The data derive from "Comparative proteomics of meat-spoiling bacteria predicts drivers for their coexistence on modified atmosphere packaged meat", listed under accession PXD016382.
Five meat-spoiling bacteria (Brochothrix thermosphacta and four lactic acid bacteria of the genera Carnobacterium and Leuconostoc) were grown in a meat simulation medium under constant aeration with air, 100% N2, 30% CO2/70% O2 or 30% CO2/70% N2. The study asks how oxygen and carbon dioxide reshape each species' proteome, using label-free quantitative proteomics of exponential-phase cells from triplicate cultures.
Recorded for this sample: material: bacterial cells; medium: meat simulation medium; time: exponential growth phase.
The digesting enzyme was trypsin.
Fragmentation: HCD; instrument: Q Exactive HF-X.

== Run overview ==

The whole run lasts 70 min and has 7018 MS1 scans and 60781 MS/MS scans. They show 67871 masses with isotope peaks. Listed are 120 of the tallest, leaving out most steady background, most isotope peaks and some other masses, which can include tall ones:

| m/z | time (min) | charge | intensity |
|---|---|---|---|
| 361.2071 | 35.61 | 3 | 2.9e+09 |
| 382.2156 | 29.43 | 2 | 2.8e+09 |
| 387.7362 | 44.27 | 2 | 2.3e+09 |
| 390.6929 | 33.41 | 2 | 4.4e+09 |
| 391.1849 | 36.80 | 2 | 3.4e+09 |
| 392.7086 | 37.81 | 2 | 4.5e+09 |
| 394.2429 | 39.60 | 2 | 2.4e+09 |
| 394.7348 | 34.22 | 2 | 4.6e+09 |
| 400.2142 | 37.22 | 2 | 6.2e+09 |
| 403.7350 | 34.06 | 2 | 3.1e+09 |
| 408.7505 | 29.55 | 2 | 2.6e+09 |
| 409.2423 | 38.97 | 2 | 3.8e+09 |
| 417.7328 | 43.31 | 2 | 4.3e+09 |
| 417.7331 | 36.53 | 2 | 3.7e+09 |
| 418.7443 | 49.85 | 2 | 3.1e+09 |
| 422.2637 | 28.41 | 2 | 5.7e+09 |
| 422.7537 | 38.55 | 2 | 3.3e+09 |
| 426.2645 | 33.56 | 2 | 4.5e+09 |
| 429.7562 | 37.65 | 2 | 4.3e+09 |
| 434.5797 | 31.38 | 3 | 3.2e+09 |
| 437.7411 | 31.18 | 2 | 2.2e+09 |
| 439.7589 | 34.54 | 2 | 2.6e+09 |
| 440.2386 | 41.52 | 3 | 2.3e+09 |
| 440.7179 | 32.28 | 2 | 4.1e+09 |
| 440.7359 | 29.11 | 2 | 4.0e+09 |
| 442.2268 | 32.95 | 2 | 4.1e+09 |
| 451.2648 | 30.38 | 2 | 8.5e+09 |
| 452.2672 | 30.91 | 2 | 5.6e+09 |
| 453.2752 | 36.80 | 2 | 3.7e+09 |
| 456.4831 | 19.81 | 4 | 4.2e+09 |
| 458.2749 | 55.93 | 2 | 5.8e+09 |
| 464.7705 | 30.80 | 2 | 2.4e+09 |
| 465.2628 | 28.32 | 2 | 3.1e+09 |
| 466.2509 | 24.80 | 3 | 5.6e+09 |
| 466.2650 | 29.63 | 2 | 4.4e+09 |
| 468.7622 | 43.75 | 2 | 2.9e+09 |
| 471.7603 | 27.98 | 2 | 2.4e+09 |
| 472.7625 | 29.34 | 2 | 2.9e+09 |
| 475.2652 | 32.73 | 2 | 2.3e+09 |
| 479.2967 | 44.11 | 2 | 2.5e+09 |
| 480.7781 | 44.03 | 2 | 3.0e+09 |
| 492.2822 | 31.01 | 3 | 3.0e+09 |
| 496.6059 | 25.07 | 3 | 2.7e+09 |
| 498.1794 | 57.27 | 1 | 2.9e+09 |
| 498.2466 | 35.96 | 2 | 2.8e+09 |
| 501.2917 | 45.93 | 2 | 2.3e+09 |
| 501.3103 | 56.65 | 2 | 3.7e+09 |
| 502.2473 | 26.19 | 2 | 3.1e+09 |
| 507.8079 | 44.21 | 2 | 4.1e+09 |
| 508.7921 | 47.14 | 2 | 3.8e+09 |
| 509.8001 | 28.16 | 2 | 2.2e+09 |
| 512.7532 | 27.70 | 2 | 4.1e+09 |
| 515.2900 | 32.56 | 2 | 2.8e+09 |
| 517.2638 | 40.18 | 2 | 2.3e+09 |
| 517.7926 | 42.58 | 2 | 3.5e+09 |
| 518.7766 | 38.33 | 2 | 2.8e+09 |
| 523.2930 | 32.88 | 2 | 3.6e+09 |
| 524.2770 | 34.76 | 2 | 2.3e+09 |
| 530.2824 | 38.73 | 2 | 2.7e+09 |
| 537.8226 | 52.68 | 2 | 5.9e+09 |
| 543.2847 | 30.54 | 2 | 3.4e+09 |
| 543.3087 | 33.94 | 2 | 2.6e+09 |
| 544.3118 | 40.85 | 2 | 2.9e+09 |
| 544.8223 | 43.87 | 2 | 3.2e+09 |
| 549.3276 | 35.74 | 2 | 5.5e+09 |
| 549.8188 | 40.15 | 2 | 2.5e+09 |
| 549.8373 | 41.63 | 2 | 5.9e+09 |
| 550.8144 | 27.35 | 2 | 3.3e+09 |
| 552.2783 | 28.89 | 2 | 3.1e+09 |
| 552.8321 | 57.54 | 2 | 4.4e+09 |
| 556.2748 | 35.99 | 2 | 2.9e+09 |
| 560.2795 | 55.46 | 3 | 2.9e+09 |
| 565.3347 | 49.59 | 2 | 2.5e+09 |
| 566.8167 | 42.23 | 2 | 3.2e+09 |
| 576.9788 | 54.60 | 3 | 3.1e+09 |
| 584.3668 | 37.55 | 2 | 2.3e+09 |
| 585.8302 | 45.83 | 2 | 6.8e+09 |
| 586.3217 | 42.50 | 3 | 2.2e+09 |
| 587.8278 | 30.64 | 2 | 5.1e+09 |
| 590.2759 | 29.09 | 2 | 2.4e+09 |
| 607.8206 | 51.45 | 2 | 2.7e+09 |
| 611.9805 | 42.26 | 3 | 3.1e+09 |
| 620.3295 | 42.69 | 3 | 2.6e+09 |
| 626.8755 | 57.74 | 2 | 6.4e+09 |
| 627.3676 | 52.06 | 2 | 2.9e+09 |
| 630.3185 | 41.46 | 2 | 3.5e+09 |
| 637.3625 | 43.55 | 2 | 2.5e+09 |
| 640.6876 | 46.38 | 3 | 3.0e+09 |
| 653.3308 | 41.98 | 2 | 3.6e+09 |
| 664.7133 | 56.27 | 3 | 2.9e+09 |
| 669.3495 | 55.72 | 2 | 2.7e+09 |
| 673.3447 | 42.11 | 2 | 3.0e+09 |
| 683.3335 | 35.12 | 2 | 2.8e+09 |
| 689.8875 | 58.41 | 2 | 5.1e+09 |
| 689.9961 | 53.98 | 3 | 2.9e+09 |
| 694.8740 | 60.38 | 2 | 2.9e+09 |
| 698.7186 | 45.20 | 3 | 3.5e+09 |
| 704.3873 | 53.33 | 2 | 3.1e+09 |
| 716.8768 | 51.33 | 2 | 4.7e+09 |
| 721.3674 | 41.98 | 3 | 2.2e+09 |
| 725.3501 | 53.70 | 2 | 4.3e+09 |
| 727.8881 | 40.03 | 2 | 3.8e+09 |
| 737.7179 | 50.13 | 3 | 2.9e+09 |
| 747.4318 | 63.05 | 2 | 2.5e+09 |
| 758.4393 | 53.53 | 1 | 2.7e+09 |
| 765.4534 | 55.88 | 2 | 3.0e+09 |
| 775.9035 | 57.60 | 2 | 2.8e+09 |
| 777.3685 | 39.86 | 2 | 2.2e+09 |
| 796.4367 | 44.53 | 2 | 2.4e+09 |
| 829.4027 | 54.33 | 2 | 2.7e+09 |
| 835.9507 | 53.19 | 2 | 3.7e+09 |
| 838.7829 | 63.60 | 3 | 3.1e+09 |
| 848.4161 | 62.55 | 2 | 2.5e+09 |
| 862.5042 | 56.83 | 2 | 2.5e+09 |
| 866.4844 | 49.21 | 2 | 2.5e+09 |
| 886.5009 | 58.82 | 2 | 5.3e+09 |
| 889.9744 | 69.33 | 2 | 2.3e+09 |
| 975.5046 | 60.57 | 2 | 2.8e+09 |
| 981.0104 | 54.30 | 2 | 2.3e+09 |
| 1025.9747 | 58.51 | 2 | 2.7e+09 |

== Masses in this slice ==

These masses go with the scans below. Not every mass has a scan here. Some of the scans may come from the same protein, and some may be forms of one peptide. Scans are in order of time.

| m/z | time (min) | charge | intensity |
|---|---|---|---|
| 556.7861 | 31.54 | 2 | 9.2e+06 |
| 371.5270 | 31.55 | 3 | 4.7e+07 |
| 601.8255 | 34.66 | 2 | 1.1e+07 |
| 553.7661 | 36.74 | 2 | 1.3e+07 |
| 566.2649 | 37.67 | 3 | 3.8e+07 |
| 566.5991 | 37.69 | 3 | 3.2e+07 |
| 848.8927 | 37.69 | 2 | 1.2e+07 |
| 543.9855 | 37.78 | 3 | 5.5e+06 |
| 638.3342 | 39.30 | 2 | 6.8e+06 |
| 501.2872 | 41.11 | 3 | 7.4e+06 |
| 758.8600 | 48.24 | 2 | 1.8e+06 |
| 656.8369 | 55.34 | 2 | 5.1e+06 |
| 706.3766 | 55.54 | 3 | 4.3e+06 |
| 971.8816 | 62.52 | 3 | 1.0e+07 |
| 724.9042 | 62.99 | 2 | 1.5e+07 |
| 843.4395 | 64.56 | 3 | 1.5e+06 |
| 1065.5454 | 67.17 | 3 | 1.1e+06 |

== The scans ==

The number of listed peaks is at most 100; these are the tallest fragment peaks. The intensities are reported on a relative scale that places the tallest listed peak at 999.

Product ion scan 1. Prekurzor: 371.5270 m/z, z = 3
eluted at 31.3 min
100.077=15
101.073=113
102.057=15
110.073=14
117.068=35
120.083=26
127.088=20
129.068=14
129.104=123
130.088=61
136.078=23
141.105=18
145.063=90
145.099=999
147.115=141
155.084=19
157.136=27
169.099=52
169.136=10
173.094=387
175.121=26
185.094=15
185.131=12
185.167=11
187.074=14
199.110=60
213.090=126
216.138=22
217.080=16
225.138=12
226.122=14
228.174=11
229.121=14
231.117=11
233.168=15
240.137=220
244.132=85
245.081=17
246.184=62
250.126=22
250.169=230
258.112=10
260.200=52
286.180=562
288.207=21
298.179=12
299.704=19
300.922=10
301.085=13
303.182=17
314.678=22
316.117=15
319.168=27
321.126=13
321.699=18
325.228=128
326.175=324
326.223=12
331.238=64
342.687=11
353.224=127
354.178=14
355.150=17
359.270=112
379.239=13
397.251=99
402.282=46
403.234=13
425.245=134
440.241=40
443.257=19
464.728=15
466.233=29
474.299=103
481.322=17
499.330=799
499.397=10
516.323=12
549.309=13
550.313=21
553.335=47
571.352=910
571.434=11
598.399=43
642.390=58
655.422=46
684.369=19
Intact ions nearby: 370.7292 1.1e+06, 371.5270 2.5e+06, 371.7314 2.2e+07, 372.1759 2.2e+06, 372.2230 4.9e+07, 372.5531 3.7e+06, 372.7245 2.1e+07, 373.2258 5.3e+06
Interpreted peaks:
  101.07 immonium Q
  553.34 y4
  440.24 y3
  157.14 a2
  175.12 y1
  684.37 y5
  303.18 y2
  464.73 y7++
  102.06 immonium E
  110.07 immonium H
  185.13 b2
  342.69 y5++
Sequence: LADEMIHQR - high, 90%
Likely co-fragmented peptide: SGVPAAIK (2+, m/z 371.73): b2 145.06, y1 147.12, b3 244.13, y2 260.20, y3 331.24, y5 499.33, y6 598.40, y7 655.42

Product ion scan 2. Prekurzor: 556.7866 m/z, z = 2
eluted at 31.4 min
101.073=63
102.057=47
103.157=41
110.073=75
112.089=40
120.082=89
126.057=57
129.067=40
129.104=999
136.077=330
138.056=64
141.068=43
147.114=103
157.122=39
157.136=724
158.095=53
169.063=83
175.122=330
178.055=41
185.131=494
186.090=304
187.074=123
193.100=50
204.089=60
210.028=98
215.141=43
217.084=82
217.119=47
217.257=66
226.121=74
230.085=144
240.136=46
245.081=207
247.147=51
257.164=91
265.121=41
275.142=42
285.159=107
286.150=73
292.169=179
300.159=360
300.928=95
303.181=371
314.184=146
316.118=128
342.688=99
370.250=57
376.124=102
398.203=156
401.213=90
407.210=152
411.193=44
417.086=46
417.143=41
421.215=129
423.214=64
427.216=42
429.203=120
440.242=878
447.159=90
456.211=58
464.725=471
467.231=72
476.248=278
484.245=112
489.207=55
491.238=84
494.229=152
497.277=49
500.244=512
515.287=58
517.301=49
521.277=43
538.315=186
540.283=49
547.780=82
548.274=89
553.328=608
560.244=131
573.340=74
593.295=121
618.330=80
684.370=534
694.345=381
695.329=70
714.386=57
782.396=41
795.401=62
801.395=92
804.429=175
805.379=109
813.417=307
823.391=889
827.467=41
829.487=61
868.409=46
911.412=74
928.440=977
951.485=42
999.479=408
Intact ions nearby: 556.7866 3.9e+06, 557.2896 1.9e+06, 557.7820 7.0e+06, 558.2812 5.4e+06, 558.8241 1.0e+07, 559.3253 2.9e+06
The same neutral mass as scan 1, at another charge and at about the same time. The peaks in common include scan 1's b2, y1, y2, y3, y4, y5, y5++ and y7++.
Interpreted peaks:
  928.44 y7
  440.24 y3
  157.14 a2
  553.33 y4
  684.37 y5
  500.24 y8++
  185.13 b2
  464.73 y7++
  999.48 y8
  303.18 y2
  300.16 b3
  175.12 y1
  813.42 y6
  245.08 internal DE
  398.20 y6-H2O++
  407.21 y6++
  560.24 b5
  316.12 internal ADE
  187.07 internal AD
  429.20 b4
  376.12 internal DEM
  342.69 y5++
  447.16 internal ADEM
  548.27 parent-NH3++
  491.24 y8-H2O++
  217.08 internal DE-CO
  547.78 parent-H2O++
  110.07 immonium H
  911.41 y7-NH3
  423.21 y3-NH3
  101.07 immonium Q
  795.40 y6-H2O
  456.21 y7-NH3++
  489.21 internal DEMI
  158.10 y1-NH3
  102.06 immonium E
  411.19 b4-H2O
  112.09 immonium R-NH3
Sequence: LADEMIHQR - very high, 99%
Likely co-fragmented peptide: YKETVMMGR (2+, m/z 557.78): b2 292.17, b3 421.22, y4 494.23, y5 593.30, y6 694.35, y7 823.39, y8 951.49

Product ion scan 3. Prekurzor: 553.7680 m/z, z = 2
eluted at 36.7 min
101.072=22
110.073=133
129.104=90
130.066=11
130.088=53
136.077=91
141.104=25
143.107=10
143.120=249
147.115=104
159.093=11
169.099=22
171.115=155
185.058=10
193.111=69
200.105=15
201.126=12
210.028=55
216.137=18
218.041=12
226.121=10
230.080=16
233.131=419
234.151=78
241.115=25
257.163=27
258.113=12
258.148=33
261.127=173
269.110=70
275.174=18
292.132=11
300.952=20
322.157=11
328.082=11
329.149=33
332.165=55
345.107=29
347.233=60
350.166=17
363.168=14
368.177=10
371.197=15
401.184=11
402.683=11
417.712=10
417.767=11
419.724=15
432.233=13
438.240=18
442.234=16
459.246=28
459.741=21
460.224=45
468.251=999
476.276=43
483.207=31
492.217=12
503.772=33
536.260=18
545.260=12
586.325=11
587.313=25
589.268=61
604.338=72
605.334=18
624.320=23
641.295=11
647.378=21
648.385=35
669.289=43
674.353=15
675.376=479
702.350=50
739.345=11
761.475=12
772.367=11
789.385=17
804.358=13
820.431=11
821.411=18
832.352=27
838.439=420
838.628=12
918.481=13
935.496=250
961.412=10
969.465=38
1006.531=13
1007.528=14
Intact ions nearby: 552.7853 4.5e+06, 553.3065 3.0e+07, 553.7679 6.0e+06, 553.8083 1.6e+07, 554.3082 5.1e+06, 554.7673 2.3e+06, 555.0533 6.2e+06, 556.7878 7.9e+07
Interpreted peaks:
  110.07 immonium H
  147.12 y1
  136.08 immonium Y
  129.10 y1-H2O
  269.11 b2
  130.09 y1-NH3
  669.29 b5
  969.47 y7
  258.15 y2-NH3
  483.21 b4
  257.16 y2-H2O
  832.35 b6
  241.12 a2
  624.32 y4
  101.07 immonium Q
  275.17 y2
  438.24 y3
  350.17 b3-H2O
  804.36 a6
  739.35 y5
  641.30 a5
  159.09 immonium W
  368.18 b3
Sequence: HMVDWYQK - high, 90%

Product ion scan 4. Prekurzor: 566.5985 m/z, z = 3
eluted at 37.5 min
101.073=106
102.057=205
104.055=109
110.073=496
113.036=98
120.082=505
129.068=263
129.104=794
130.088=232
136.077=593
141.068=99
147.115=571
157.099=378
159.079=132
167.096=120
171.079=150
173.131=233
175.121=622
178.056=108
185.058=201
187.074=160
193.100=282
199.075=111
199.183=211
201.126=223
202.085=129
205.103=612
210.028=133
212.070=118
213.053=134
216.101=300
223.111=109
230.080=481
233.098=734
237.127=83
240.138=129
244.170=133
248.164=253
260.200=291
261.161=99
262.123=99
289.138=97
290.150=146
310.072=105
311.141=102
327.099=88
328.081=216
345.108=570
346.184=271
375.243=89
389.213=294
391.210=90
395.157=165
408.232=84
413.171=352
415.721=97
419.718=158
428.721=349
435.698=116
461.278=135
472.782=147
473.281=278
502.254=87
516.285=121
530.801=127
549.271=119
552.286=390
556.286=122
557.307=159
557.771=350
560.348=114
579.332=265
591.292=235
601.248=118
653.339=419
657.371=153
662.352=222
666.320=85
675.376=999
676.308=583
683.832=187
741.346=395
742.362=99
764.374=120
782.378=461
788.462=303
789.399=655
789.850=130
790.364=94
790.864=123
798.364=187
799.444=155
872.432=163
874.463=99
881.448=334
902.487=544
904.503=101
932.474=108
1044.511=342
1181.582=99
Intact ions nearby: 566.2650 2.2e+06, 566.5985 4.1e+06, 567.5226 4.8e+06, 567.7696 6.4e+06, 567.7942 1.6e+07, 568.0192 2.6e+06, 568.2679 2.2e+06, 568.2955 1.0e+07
Interpreted peaks:
  175.12 y1
  136.08 immonium Y
  110.07 immonium H
  782.38 y6
  653.34 y5
  741.35 y12++
  552.29 y4
  1044.51 y8
  881.45 y7
  216.10 b2
  591.29 y9++
  102.06 immonium E
  683.83 y11++
  798.36 y13++
  290.15 y2
  789.85 y13-NH3++
  764.37 y6-H2O
  199.08 b2-NH3
  101.07 immonium Q
  1181.58 y9
Sequence: TNDGQHYVETYVDR at M+1 - very high, 99%

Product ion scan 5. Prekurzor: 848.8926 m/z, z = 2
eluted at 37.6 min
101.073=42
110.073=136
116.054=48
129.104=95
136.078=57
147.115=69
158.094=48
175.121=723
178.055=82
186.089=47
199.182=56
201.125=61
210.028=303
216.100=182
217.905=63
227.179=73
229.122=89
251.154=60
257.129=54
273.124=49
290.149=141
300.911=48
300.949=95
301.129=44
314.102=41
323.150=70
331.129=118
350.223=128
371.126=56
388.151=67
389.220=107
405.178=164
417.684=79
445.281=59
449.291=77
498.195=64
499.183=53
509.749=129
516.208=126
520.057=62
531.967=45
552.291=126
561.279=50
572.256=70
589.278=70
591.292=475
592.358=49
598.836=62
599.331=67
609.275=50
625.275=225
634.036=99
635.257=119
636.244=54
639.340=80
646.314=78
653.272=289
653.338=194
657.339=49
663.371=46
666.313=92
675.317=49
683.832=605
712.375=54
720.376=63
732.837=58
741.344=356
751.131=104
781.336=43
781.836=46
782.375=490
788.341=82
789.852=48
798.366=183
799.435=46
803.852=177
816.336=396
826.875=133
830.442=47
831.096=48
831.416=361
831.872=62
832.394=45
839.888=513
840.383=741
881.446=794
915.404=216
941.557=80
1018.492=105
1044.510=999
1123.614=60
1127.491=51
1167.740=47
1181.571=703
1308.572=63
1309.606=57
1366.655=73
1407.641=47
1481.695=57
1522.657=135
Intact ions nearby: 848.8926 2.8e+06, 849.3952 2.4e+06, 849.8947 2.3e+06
Interpreted peaks:
  1044.51 y8
  881.45 y7
  840.38 parent-NH3++
  175.12 y1
  1181.57 y9
  683.83 y11++
  839.89 parent-H2O++
  782.38 y6
  591.29 y9++
  816.34 b7
  741.34 y12++
  653.27 b6
  625.28 a6
  915.40 b8
  653.34 y5
  798.37 y13++
  216.10 b2
  290.15 y2
  110.07 immonium H
  1522.66 b13
  516.21 b5
  552.29 y4
  635.26 b6-H2O
  331.13 b3
  389.22 y3
  229.12 internal VE
  788.34 a7
  646.31 y10-H2O++
  1366.66 y11
  323.15 internal GQH
  388.15 b4
  498.20 b5-H2O
  1308.57 b11
  201.13 internal VE-CO
  732.84 y12-NH3++
  136.08 immonium Y
  1481.70 y12
  371.13 b4-NH3
  636.24 b6-NH3
  499.18 b5-NH3
  1127.49 b10-H2O
  675.32 y11-NH3++
  273.12 y2-NH3
  789.85 y13-NH3++
  158.09 y1-NH3
  186.09 internal GQ
  1407.64 b12
  101.07 immonium Q
  314.10 b3-NH3
Sequence: TNDGQHYVETYVDR - very high, 99%

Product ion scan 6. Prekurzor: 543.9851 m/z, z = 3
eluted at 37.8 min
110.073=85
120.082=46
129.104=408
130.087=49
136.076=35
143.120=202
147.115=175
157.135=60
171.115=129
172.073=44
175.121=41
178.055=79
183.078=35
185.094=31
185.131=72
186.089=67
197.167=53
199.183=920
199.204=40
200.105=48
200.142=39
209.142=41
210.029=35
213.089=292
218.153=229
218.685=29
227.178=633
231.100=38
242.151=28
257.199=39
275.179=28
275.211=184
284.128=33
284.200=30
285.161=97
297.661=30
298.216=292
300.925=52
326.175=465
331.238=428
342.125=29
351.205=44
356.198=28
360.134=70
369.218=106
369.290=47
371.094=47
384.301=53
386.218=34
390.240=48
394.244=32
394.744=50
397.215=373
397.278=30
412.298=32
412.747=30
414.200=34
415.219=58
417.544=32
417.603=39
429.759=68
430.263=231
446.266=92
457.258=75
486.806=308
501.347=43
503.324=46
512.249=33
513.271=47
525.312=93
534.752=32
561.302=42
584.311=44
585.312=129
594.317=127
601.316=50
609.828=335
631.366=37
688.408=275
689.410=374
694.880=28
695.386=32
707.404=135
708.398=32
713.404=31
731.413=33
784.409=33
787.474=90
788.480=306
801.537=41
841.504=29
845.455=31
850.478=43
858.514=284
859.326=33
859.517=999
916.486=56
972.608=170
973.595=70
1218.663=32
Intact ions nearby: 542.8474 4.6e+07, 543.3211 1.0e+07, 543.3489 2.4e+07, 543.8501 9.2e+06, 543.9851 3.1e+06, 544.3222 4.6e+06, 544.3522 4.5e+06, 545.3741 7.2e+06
Interpreted peaks:
  609.83 y11++
  707.40 y6
  594.32 y5
  110.07 immonium H
  457.26 y4
  384.30 a4
  601.32 y11-NH3++
  561.30 y10++
  175.12 y1
  386.22 y3
  695.39 y13++ M+1
  412.30 b4
  297.66 y5++
  694.88 y13++
Sequence: KIGIPSNNVLHANPR - high, 90%

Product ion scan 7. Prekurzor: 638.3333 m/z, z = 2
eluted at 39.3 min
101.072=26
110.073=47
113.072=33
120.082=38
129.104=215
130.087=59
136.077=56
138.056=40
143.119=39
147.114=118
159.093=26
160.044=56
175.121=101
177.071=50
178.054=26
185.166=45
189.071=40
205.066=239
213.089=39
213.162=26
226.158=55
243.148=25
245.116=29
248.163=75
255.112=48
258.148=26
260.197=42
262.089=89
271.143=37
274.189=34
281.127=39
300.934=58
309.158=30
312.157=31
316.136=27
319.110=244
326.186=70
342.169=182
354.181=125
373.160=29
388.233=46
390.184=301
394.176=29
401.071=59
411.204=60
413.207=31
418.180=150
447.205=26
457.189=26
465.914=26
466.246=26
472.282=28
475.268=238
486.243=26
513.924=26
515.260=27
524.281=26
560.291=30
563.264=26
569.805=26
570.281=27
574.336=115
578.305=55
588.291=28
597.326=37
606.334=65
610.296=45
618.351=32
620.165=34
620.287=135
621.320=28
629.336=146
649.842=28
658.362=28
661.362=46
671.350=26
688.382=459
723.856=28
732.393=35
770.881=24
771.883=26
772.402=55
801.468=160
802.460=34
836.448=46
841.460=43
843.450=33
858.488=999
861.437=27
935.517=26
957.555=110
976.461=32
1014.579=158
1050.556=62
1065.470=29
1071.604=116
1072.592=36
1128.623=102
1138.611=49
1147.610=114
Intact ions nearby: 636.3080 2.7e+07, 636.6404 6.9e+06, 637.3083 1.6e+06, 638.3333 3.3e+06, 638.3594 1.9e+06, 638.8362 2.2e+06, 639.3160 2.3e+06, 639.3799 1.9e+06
Interpreted peaks:
  858.49 y8
  688.38 y6
  390.18 a5
  319.11 b4
  205.07 b2
  475.27 y4
  801.47 y7
  1014.58 y10
  418.18 b5
  629.34 parent-H2O++
  354.18 b5-CH4SO
  1071.60 y11
  574.34 y5
  957.56 y9
  1128.62 y12
  175.12 y1
  262.09 b3
  606.33 parent-CH4SO++
  411.20 b6-CH4SO
  177.07 a2
  255.11 b4-CH4SO
  388.23 y3
  841.46 y8-NH3
  271.14 internal GGGV
  274.19 y2
  560.29 a7
  588.29 b7
  570.28 b7-H2O
  457.19 b6-H2O
  671.35 y6-NH3
Sequence: M[Oxidation]GGGVGINVSNVR - very high, 99%
Likely co-fragmented peptide: KPDVFAIQETK (2+, m/z 638.36): y1 147.11, b2 226.16, y2 248.16, y5 618.35, b6 658.36, y9 1050.56, y10 1147.61

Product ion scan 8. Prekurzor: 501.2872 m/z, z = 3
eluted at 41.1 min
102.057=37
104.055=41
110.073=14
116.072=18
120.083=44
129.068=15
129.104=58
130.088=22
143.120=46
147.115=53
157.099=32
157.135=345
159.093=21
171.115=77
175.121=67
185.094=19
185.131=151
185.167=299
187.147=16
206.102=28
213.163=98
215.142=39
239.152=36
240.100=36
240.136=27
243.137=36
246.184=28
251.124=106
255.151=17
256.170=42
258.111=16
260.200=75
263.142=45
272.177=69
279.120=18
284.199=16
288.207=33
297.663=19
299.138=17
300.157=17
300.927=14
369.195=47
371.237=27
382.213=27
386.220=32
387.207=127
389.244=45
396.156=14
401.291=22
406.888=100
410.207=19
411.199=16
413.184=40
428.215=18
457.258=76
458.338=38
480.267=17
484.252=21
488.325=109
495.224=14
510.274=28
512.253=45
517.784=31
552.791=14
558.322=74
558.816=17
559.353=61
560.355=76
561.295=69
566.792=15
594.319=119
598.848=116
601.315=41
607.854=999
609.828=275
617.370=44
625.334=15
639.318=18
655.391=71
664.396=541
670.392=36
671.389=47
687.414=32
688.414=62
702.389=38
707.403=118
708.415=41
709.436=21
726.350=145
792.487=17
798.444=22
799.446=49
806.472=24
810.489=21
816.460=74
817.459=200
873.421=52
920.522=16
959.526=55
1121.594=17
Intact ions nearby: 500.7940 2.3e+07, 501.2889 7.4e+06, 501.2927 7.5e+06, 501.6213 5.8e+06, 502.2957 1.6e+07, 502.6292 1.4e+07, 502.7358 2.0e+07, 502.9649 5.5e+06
Relative to scan 6, this peptide measures about 128.09 Da lighter. The peaks in common include scan 6's y1, y3, y4, y5, y5++, y6, y10++ and y11++. Moved by the same mass: that scan's b4 to 284.20 (b3 here).
Interpreted peaks:
  609.83 y11++
  594.32 y5
  707.40 y6
  406.89 y11+++
  171.12 b2
  457.26 y4
  561.30 y10++
  272.18 y2
  175.12 y1
  369.20 y3-NH3
  143.12 a2
  601.32 y11-NH3++
  386.22 y3
  517.78 y9++
  806.47 y7
  297.66 y5++
  255.15 y2-NH3
  1121.59 y10
  558.82 b11++
  920.52 y8
  284.20 b3
  110.07 immonium H
  552.79 y10-NH3++
Sequence: IGIPSNNVLHANPR - very high, 99%

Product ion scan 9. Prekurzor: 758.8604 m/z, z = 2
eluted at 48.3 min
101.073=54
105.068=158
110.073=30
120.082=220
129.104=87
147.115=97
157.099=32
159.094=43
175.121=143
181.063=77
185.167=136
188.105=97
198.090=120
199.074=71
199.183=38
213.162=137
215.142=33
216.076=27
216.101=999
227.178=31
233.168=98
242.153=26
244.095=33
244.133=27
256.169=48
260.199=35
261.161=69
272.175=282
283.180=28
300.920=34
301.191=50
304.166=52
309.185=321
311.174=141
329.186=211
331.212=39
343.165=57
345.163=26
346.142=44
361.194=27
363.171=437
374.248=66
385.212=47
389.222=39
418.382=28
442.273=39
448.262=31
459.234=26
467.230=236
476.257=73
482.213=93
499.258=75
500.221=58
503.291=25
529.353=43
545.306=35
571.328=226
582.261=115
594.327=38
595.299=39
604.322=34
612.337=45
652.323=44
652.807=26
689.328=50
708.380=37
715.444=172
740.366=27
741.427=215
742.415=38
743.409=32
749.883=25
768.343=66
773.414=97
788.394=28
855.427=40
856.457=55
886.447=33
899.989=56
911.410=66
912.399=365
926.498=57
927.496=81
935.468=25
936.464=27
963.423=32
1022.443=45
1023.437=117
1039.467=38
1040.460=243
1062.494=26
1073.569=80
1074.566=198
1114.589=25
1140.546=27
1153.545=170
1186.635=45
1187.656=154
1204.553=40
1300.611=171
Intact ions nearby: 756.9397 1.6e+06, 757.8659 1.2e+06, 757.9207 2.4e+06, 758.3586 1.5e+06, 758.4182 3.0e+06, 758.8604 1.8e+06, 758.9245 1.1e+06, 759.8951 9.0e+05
Interpreted peaks: -
Sequence: unassigned

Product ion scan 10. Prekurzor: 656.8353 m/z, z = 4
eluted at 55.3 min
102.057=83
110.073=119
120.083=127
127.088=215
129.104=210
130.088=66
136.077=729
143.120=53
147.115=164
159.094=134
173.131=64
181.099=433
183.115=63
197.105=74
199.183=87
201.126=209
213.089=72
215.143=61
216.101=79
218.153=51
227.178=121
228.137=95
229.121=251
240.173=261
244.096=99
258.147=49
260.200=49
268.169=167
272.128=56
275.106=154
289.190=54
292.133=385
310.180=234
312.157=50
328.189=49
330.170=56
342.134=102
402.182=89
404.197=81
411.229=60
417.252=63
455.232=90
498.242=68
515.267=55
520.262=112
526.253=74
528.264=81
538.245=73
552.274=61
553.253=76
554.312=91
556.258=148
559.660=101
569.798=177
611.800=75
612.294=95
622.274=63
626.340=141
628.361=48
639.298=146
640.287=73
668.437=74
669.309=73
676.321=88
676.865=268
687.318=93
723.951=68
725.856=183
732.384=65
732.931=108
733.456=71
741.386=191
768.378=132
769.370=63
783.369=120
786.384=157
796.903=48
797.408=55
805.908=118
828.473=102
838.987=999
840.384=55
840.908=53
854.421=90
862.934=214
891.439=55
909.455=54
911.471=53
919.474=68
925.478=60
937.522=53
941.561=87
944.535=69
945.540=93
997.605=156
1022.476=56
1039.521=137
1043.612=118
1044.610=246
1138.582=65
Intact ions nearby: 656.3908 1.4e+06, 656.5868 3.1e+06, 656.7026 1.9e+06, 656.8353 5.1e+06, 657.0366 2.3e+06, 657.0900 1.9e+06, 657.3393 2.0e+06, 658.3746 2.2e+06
Interpreted peaks:
  676.87 y12++
  862.93 y15++
  129.10 y1-H2O
  201.13 y2-NH3
  741.39 y13++
  569.80 y10++
  147.12 y1
  786.38 b7
  626.34 y11++
  1039.52 y9
  159.09 immonium W
  768.38 b7-H2O
  120.08 immonium F
  110.07 immonium H
  805.91 y14++
  520.26 y9++
  687.32 b6
  554.31 y5
  854.42 y15-NH3++
  402.18 b3
  102.06 immonium E
  216.10 b2
  669.31 b6-H2O
  919.47 y16++
  498.24 b4-NH3
  130.09 y1-NH3
  1138.58 y10
  732.38 y13-H2O++
  417.25 y4
  925.48 y8
  272.13 internal N[Deamidated]GV
  515.27 b4
  797.41 y14-H2O++ M+1
  289.19 y3
  218.15 y2
  796.90 y14-H2O++
Sequence: QSWLN[Deamidated]GVINEETLVNSFHHQAAK at M+1 - high, 90%

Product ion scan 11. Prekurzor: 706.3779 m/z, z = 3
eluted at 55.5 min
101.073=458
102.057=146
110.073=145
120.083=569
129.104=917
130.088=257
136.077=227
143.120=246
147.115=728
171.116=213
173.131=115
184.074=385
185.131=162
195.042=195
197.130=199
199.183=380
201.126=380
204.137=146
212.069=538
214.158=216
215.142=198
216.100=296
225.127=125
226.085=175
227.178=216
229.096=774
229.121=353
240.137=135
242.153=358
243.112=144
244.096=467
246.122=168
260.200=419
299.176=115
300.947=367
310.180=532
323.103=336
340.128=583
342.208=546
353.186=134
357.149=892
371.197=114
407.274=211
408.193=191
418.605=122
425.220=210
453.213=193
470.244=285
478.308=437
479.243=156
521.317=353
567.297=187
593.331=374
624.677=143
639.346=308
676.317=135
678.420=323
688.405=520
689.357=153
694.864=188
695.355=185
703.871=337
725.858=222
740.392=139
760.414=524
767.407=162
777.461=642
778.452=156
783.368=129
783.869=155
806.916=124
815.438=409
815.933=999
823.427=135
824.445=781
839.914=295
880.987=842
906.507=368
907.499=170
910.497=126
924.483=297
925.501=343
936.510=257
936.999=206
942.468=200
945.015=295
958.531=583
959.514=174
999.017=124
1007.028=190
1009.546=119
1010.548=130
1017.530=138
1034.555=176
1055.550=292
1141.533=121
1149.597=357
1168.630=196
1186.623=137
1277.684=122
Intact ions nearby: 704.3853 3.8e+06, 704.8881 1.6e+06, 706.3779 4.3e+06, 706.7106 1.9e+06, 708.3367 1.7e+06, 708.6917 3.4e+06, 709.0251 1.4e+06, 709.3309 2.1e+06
Interpreted peaks:
  815.93 y14-NH3++
  129.10 y1-H2O
  880.99 y15++
  824.45 y14++
  229.10 b2
  147.12 y1
  777.46 y7
  340.13 b3-NH3
  120.08 immonium F
  212.07 b2-NH3
  760.41 y13++
  688.41 y6-H2O
  244.10 internal DQ
  101.07 immonium Q
  478.31 y4
  260.20 y2
  815.44 y14-H2O++
  201.13 internal LD-CO
  593.33 y5
  906.51 y8
  242.15 internal QI
  1149.60 y10
  229.12 internal LD
  703.87 y12++
  639.35 y11++
  216.10 internal DQ-CO
  945.02 y16++
  470.24 b4
  130.09 y1-NH3
  936.51 y16-NH3++
  214.16 internal QI-CO
  407.27 y3
  453.21 b4-NH3
  694.86 y12-H2O++
  695.36 y12-NH3++
  1034.56 y9
  185.13 internal AL
  204.14 y3++
  102.06 immonium E
  243.11 internal NQ
  1017.53 y9-NH3
  353.19 internal QLE-H2O
  1277.68 y11
  371.20 internal QLE
Sequence: NNQIQLEKDQEALDAFLK - very high, 99%

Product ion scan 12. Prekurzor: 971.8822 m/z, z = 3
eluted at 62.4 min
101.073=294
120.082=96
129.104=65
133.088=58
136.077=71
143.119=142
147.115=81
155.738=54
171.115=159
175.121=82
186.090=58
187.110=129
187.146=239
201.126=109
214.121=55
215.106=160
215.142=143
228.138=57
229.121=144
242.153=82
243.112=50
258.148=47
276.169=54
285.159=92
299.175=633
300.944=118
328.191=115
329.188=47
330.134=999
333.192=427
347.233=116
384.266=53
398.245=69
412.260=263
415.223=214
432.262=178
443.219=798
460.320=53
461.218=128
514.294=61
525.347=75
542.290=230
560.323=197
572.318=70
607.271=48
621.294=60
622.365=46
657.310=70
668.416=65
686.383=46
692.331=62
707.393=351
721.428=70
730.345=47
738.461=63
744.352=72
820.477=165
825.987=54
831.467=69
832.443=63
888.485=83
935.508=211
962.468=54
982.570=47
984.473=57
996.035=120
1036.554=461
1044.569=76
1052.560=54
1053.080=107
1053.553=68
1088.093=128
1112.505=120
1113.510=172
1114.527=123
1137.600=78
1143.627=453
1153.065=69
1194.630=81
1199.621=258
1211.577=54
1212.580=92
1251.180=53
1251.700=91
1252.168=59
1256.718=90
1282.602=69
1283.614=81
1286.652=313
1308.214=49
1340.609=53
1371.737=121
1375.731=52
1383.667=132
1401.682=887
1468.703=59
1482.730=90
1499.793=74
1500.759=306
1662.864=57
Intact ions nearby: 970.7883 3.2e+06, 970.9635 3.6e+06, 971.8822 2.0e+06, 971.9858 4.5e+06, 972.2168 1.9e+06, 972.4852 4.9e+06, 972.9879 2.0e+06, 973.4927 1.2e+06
Interpreted peaks:
  299.18 b3
  1143.63 y10
  101.07 immonium Q
  412.26 b4
  171.12 b2
  143.12 a2
  1088.09 y20++
  1371.74 y12
  996.04 y18++
  347.23 y3
  285.16 internal NVA
  1256.72 y11
  888.49 y15++
  242.15 internal ALG
  1194.63 y22++
  147.12 y1
  525.35 b5
  1499.79 y13
  136.08 immonium Y
  721.43 b7-NH3
  572.32 y10++
  831.47 y7
  398.25 internal INVA
  668.42 y6
  129.10 y1-H2O
  738.46 b7
  1662.86 y14
  228.14 internal LGG
  1052.56 y19++
  384.27 a4
  460.32 y4
  1251.18 y23++
  329.19 internal LGGT
  686.38 y12++
  622.37 b6-NH3
Sequence: GLQIINVALGGTLYQDLPSQYHALTVK at M+1 - very high, 99%

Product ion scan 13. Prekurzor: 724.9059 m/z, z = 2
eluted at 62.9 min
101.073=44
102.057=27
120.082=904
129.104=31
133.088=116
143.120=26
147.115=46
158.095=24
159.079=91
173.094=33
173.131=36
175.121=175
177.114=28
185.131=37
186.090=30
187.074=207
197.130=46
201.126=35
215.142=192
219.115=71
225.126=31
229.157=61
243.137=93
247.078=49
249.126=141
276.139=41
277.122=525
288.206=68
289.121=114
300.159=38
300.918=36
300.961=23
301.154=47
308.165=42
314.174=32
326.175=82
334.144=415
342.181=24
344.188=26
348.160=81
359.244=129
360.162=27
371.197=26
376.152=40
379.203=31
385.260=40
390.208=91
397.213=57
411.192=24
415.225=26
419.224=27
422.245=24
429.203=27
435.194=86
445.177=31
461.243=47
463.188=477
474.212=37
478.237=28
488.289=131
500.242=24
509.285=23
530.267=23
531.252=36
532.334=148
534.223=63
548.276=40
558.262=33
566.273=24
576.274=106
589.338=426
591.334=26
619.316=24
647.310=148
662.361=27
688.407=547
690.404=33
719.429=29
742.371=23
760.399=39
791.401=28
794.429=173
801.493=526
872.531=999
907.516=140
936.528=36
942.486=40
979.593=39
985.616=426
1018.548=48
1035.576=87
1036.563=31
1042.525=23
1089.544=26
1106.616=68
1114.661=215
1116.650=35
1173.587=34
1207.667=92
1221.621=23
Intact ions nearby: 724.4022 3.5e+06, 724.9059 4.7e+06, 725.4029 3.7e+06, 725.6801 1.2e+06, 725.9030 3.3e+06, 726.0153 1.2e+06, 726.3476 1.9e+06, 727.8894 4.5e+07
Interpreted peaks:
  872.53 y8
  120.08 immonium F
  688.41 y6
  801.49 y7
  277.12 internal FE
  463.19 b4
  589.34 y5
  985.62 y9
  334.14 b3
  1114.66 y10
  187.07 b2
  215.14 internal EI-CO
  175.12 y1
  647.31 b6
  249.13 internal FE-CO
  488.29 y4
  359.24 y3
  576.27 b5
  243.14 internal EI
  159.08 a2
  390.21 internal FEI
  435.19 a4
  348.16 internal AFE
  219.12 internal AF
  288.21 y2
  461.24 internal AFEI
  548.28 a5
  760.40 b7
  185.13 internal IA
  173.13 internal VT-CO
  201.13 internal VT
  558.26 b5-H2O
  314.17 internal EIA
  225.13 internal EI-H2O
  445.18 b4-H2O
  102.06 immonium E
  415.23 internal TEAI
  619.32 a6
  158.10 y1-NH3
Sequence: DAFEIALVTEAIR at M+1 - very high, 99%

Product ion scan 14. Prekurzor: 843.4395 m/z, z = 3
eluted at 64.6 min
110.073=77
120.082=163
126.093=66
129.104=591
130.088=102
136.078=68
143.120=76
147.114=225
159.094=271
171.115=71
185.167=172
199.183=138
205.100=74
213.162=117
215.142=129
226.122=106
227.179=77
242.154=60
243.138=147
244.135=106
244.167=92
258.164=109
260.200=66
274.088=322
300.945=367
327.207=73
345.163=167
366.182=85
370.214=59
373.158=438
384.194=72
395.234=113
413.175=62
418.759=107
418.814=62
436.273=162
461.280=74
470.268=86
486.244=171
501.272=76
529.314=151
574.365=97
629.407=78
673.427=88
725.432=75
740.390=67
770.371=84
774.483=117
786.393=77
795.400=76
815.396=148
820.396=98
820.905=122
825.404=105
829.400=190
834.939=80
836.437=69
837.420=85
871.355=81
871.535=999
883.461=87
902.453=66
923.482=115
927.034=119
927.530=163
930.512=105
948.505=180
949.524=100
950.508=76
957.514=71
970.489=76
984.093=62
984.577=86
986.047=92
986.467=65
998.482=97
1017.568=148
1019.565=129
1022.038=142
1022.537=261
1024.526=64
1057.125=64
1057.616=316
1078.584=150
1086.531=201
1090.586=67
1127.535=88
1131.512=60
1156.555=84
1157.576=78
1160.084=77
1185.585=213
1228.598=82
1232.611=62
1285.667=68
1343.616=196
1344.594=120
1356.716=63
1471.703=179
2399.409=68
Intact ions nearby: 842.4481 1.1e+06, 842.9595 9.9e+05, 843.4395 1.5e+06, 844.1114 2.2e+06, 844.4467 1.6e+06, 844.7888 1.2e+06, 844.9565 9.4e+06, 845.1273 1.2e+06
Interpreted peaks:
  871.54 y8
  129.10 y1-H2O
  373.16 b3
  274.09 b2
  1057.62 y9
  159.09 immonium W
  1022.54 y17++ M+1
  147.11 y1
  1343.62 b11
  829.40 b13++
  948.51 y16++
  1471.70 b12
  185.17 internal VI-CO
  486.24 b4
  345.16 a3
  120.08 immonium F
  436.27 y8++
  529.31 y9++
  1078.58 y18++
  1022.04 y17++
  820.91 b13-H2O++ M+1
  213.16 internal VI
  774.48 y7
  130.09 y1-NH3
  820.40 b13-H2O++
  574.37 y5
  998.48 b8
  673.43 y6
  1127.54 b9
  883.46 b7
  366.18 internal HID
  770.37 b6
  1228.60 b10
  110.07 immonium H
  970.49 a8
  461.28 y4
  327.21 internal NVI
  260.20 y2
Sequence: [Formyl]-MNVIFHIDETDKWPTVLSNIK - moderate, 75%

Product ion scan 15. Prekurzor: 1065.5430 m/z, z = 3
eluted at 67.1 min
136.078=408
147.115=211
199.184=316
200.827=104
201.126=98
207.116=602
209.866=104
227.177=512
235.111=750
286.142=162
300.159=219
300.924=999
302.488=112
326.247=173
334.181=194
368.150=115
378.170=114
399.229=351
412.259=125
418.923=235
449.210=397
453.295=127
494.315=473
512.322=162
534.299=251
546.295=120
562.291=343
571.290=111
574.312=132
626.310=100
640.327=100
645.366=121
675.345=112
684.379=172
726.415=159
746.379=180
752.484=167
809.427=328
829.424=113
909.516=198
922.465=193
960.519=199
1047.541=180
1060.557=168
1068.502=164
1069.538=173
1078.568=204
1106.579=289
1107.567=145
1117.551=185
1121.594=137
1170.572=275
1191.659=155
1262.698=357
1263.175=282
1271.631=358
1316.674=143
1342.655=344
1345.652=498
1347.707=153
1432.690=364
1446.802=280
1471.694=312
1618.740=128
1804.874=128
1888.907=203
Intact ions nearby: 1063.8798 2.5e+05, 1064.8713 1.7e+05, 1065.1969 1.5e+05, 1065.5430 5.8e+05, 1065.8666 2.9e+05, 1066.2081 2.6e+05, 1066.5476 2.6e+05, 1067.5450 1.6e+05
Interpreted peaks:
  235.11 b2
  207.12 a2
  1345.65 y11
  494.32 y4
  136.08 immonium Y
  449.21 b4
  1432.69 y12
  399.23 internal IVDA
  562.29 b5
  809.43 y7
  534.30 a5
  300.16 internal DAL
  147.12 y1
  1888.91 y17
  960.52 b9
  334.18 b3
  1117.55 y20++
  286.14 internal VDA
  1316.67 y24++
  378.17 internal YVD
  829.42 b8-H2O
Sequence: AYVDIVDALVFVGGQDVSPEYFGEEPHLK at M+1 - high, 90%

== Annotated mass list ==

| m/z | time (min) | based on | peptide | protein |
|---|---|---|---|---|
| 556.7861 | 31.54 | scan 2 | LADEMIHQR | nrdE |
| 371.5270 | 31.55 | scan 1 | LADEMIHQR | nrdE |
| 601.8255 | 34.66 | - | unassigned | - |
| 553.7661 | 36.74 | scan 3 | HMVDWYQK | DsrE family protein (A0AB35FY48) |
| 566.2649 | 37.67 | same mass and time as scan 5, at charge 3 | TNDGQHYVETYVDR | nrdE |
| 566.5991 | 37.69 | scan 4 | TNDGQHYVETYVDR at M+1 | nrdE |
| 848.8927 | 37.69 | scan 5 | TNDGQHYVETYVDR | nrdE |
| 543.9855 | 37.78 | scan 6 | KIGIPSNNVLHANPR | Gamma-glutamyl-gamma-aminobutyrate hydrolase family protein (A0AB35G198) |
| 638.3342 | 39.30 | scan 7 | M[Oxidation]GGGVGINVSNVR | nrdE |
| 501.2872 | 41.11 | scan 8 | IGIPSNNVLHANPR | Gamma-glutamyl-gamma-aminobutyrate hydrolase family protein (A0AB35G198) |
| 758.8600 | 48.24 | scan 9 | unassigned | - |
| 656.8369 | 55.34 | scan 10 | QSWLN[Deamidated]GVINEETLVNSFHHQAAK at M+1 | Gamma-glutamyl-gamma-aminobutyrate hydrolase family protein (A0AB35G198) |
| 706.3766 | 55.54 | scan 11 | NNQIQLEKDQEALDAFLK | nrdE |
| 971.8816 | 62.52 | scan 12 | GLQIINVALGGTLYQDLPSQYHALTVK at M+1 | Gamma-glutamyl-gamma-aminobutyrate hydrolase family protein (A0AB35G198) |
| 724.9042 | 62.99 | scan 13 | DAFEIALVTEAIR at M+1 | Gamma-glutamyl-gamma-aminobutyrate hydrolase family protein (A0AB35G198) |
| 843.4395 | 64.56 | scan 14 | [Formyl]-MNVIFHIDETDKWPTVLSNIK (uncertain) | DsrE family protein (A0AB35FY48), if the peptide is right |
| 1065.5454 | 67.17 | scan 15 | AYVDIVDALVFVGGQDVSPEYFGEEPHLK at M+1 | Gamma-glutamyl-gamma-aminobutyrate hydrolase family protein (A0AB35G198) |

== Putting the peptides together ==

- Scans 1, 2, 4, 5, 7 and 11: 4 peptides of Ribonucleoside-diphosphate reductase (nrdE, A0AB35FZK5). These scans cover residues 25-42, 112-125, 144-152 and 199-211 of its 723 residues.
- Scans 6, 8, 10, 12, 13 and 15: 6 peptides of Gamma-glutamyl-gamma-aminobutyrate hydrolase family protein (KII88_08880, A0AB35G198). These scans cover residues 4-18, 55-83, 92-104, 115-141 and 161-183 of its 239 residues.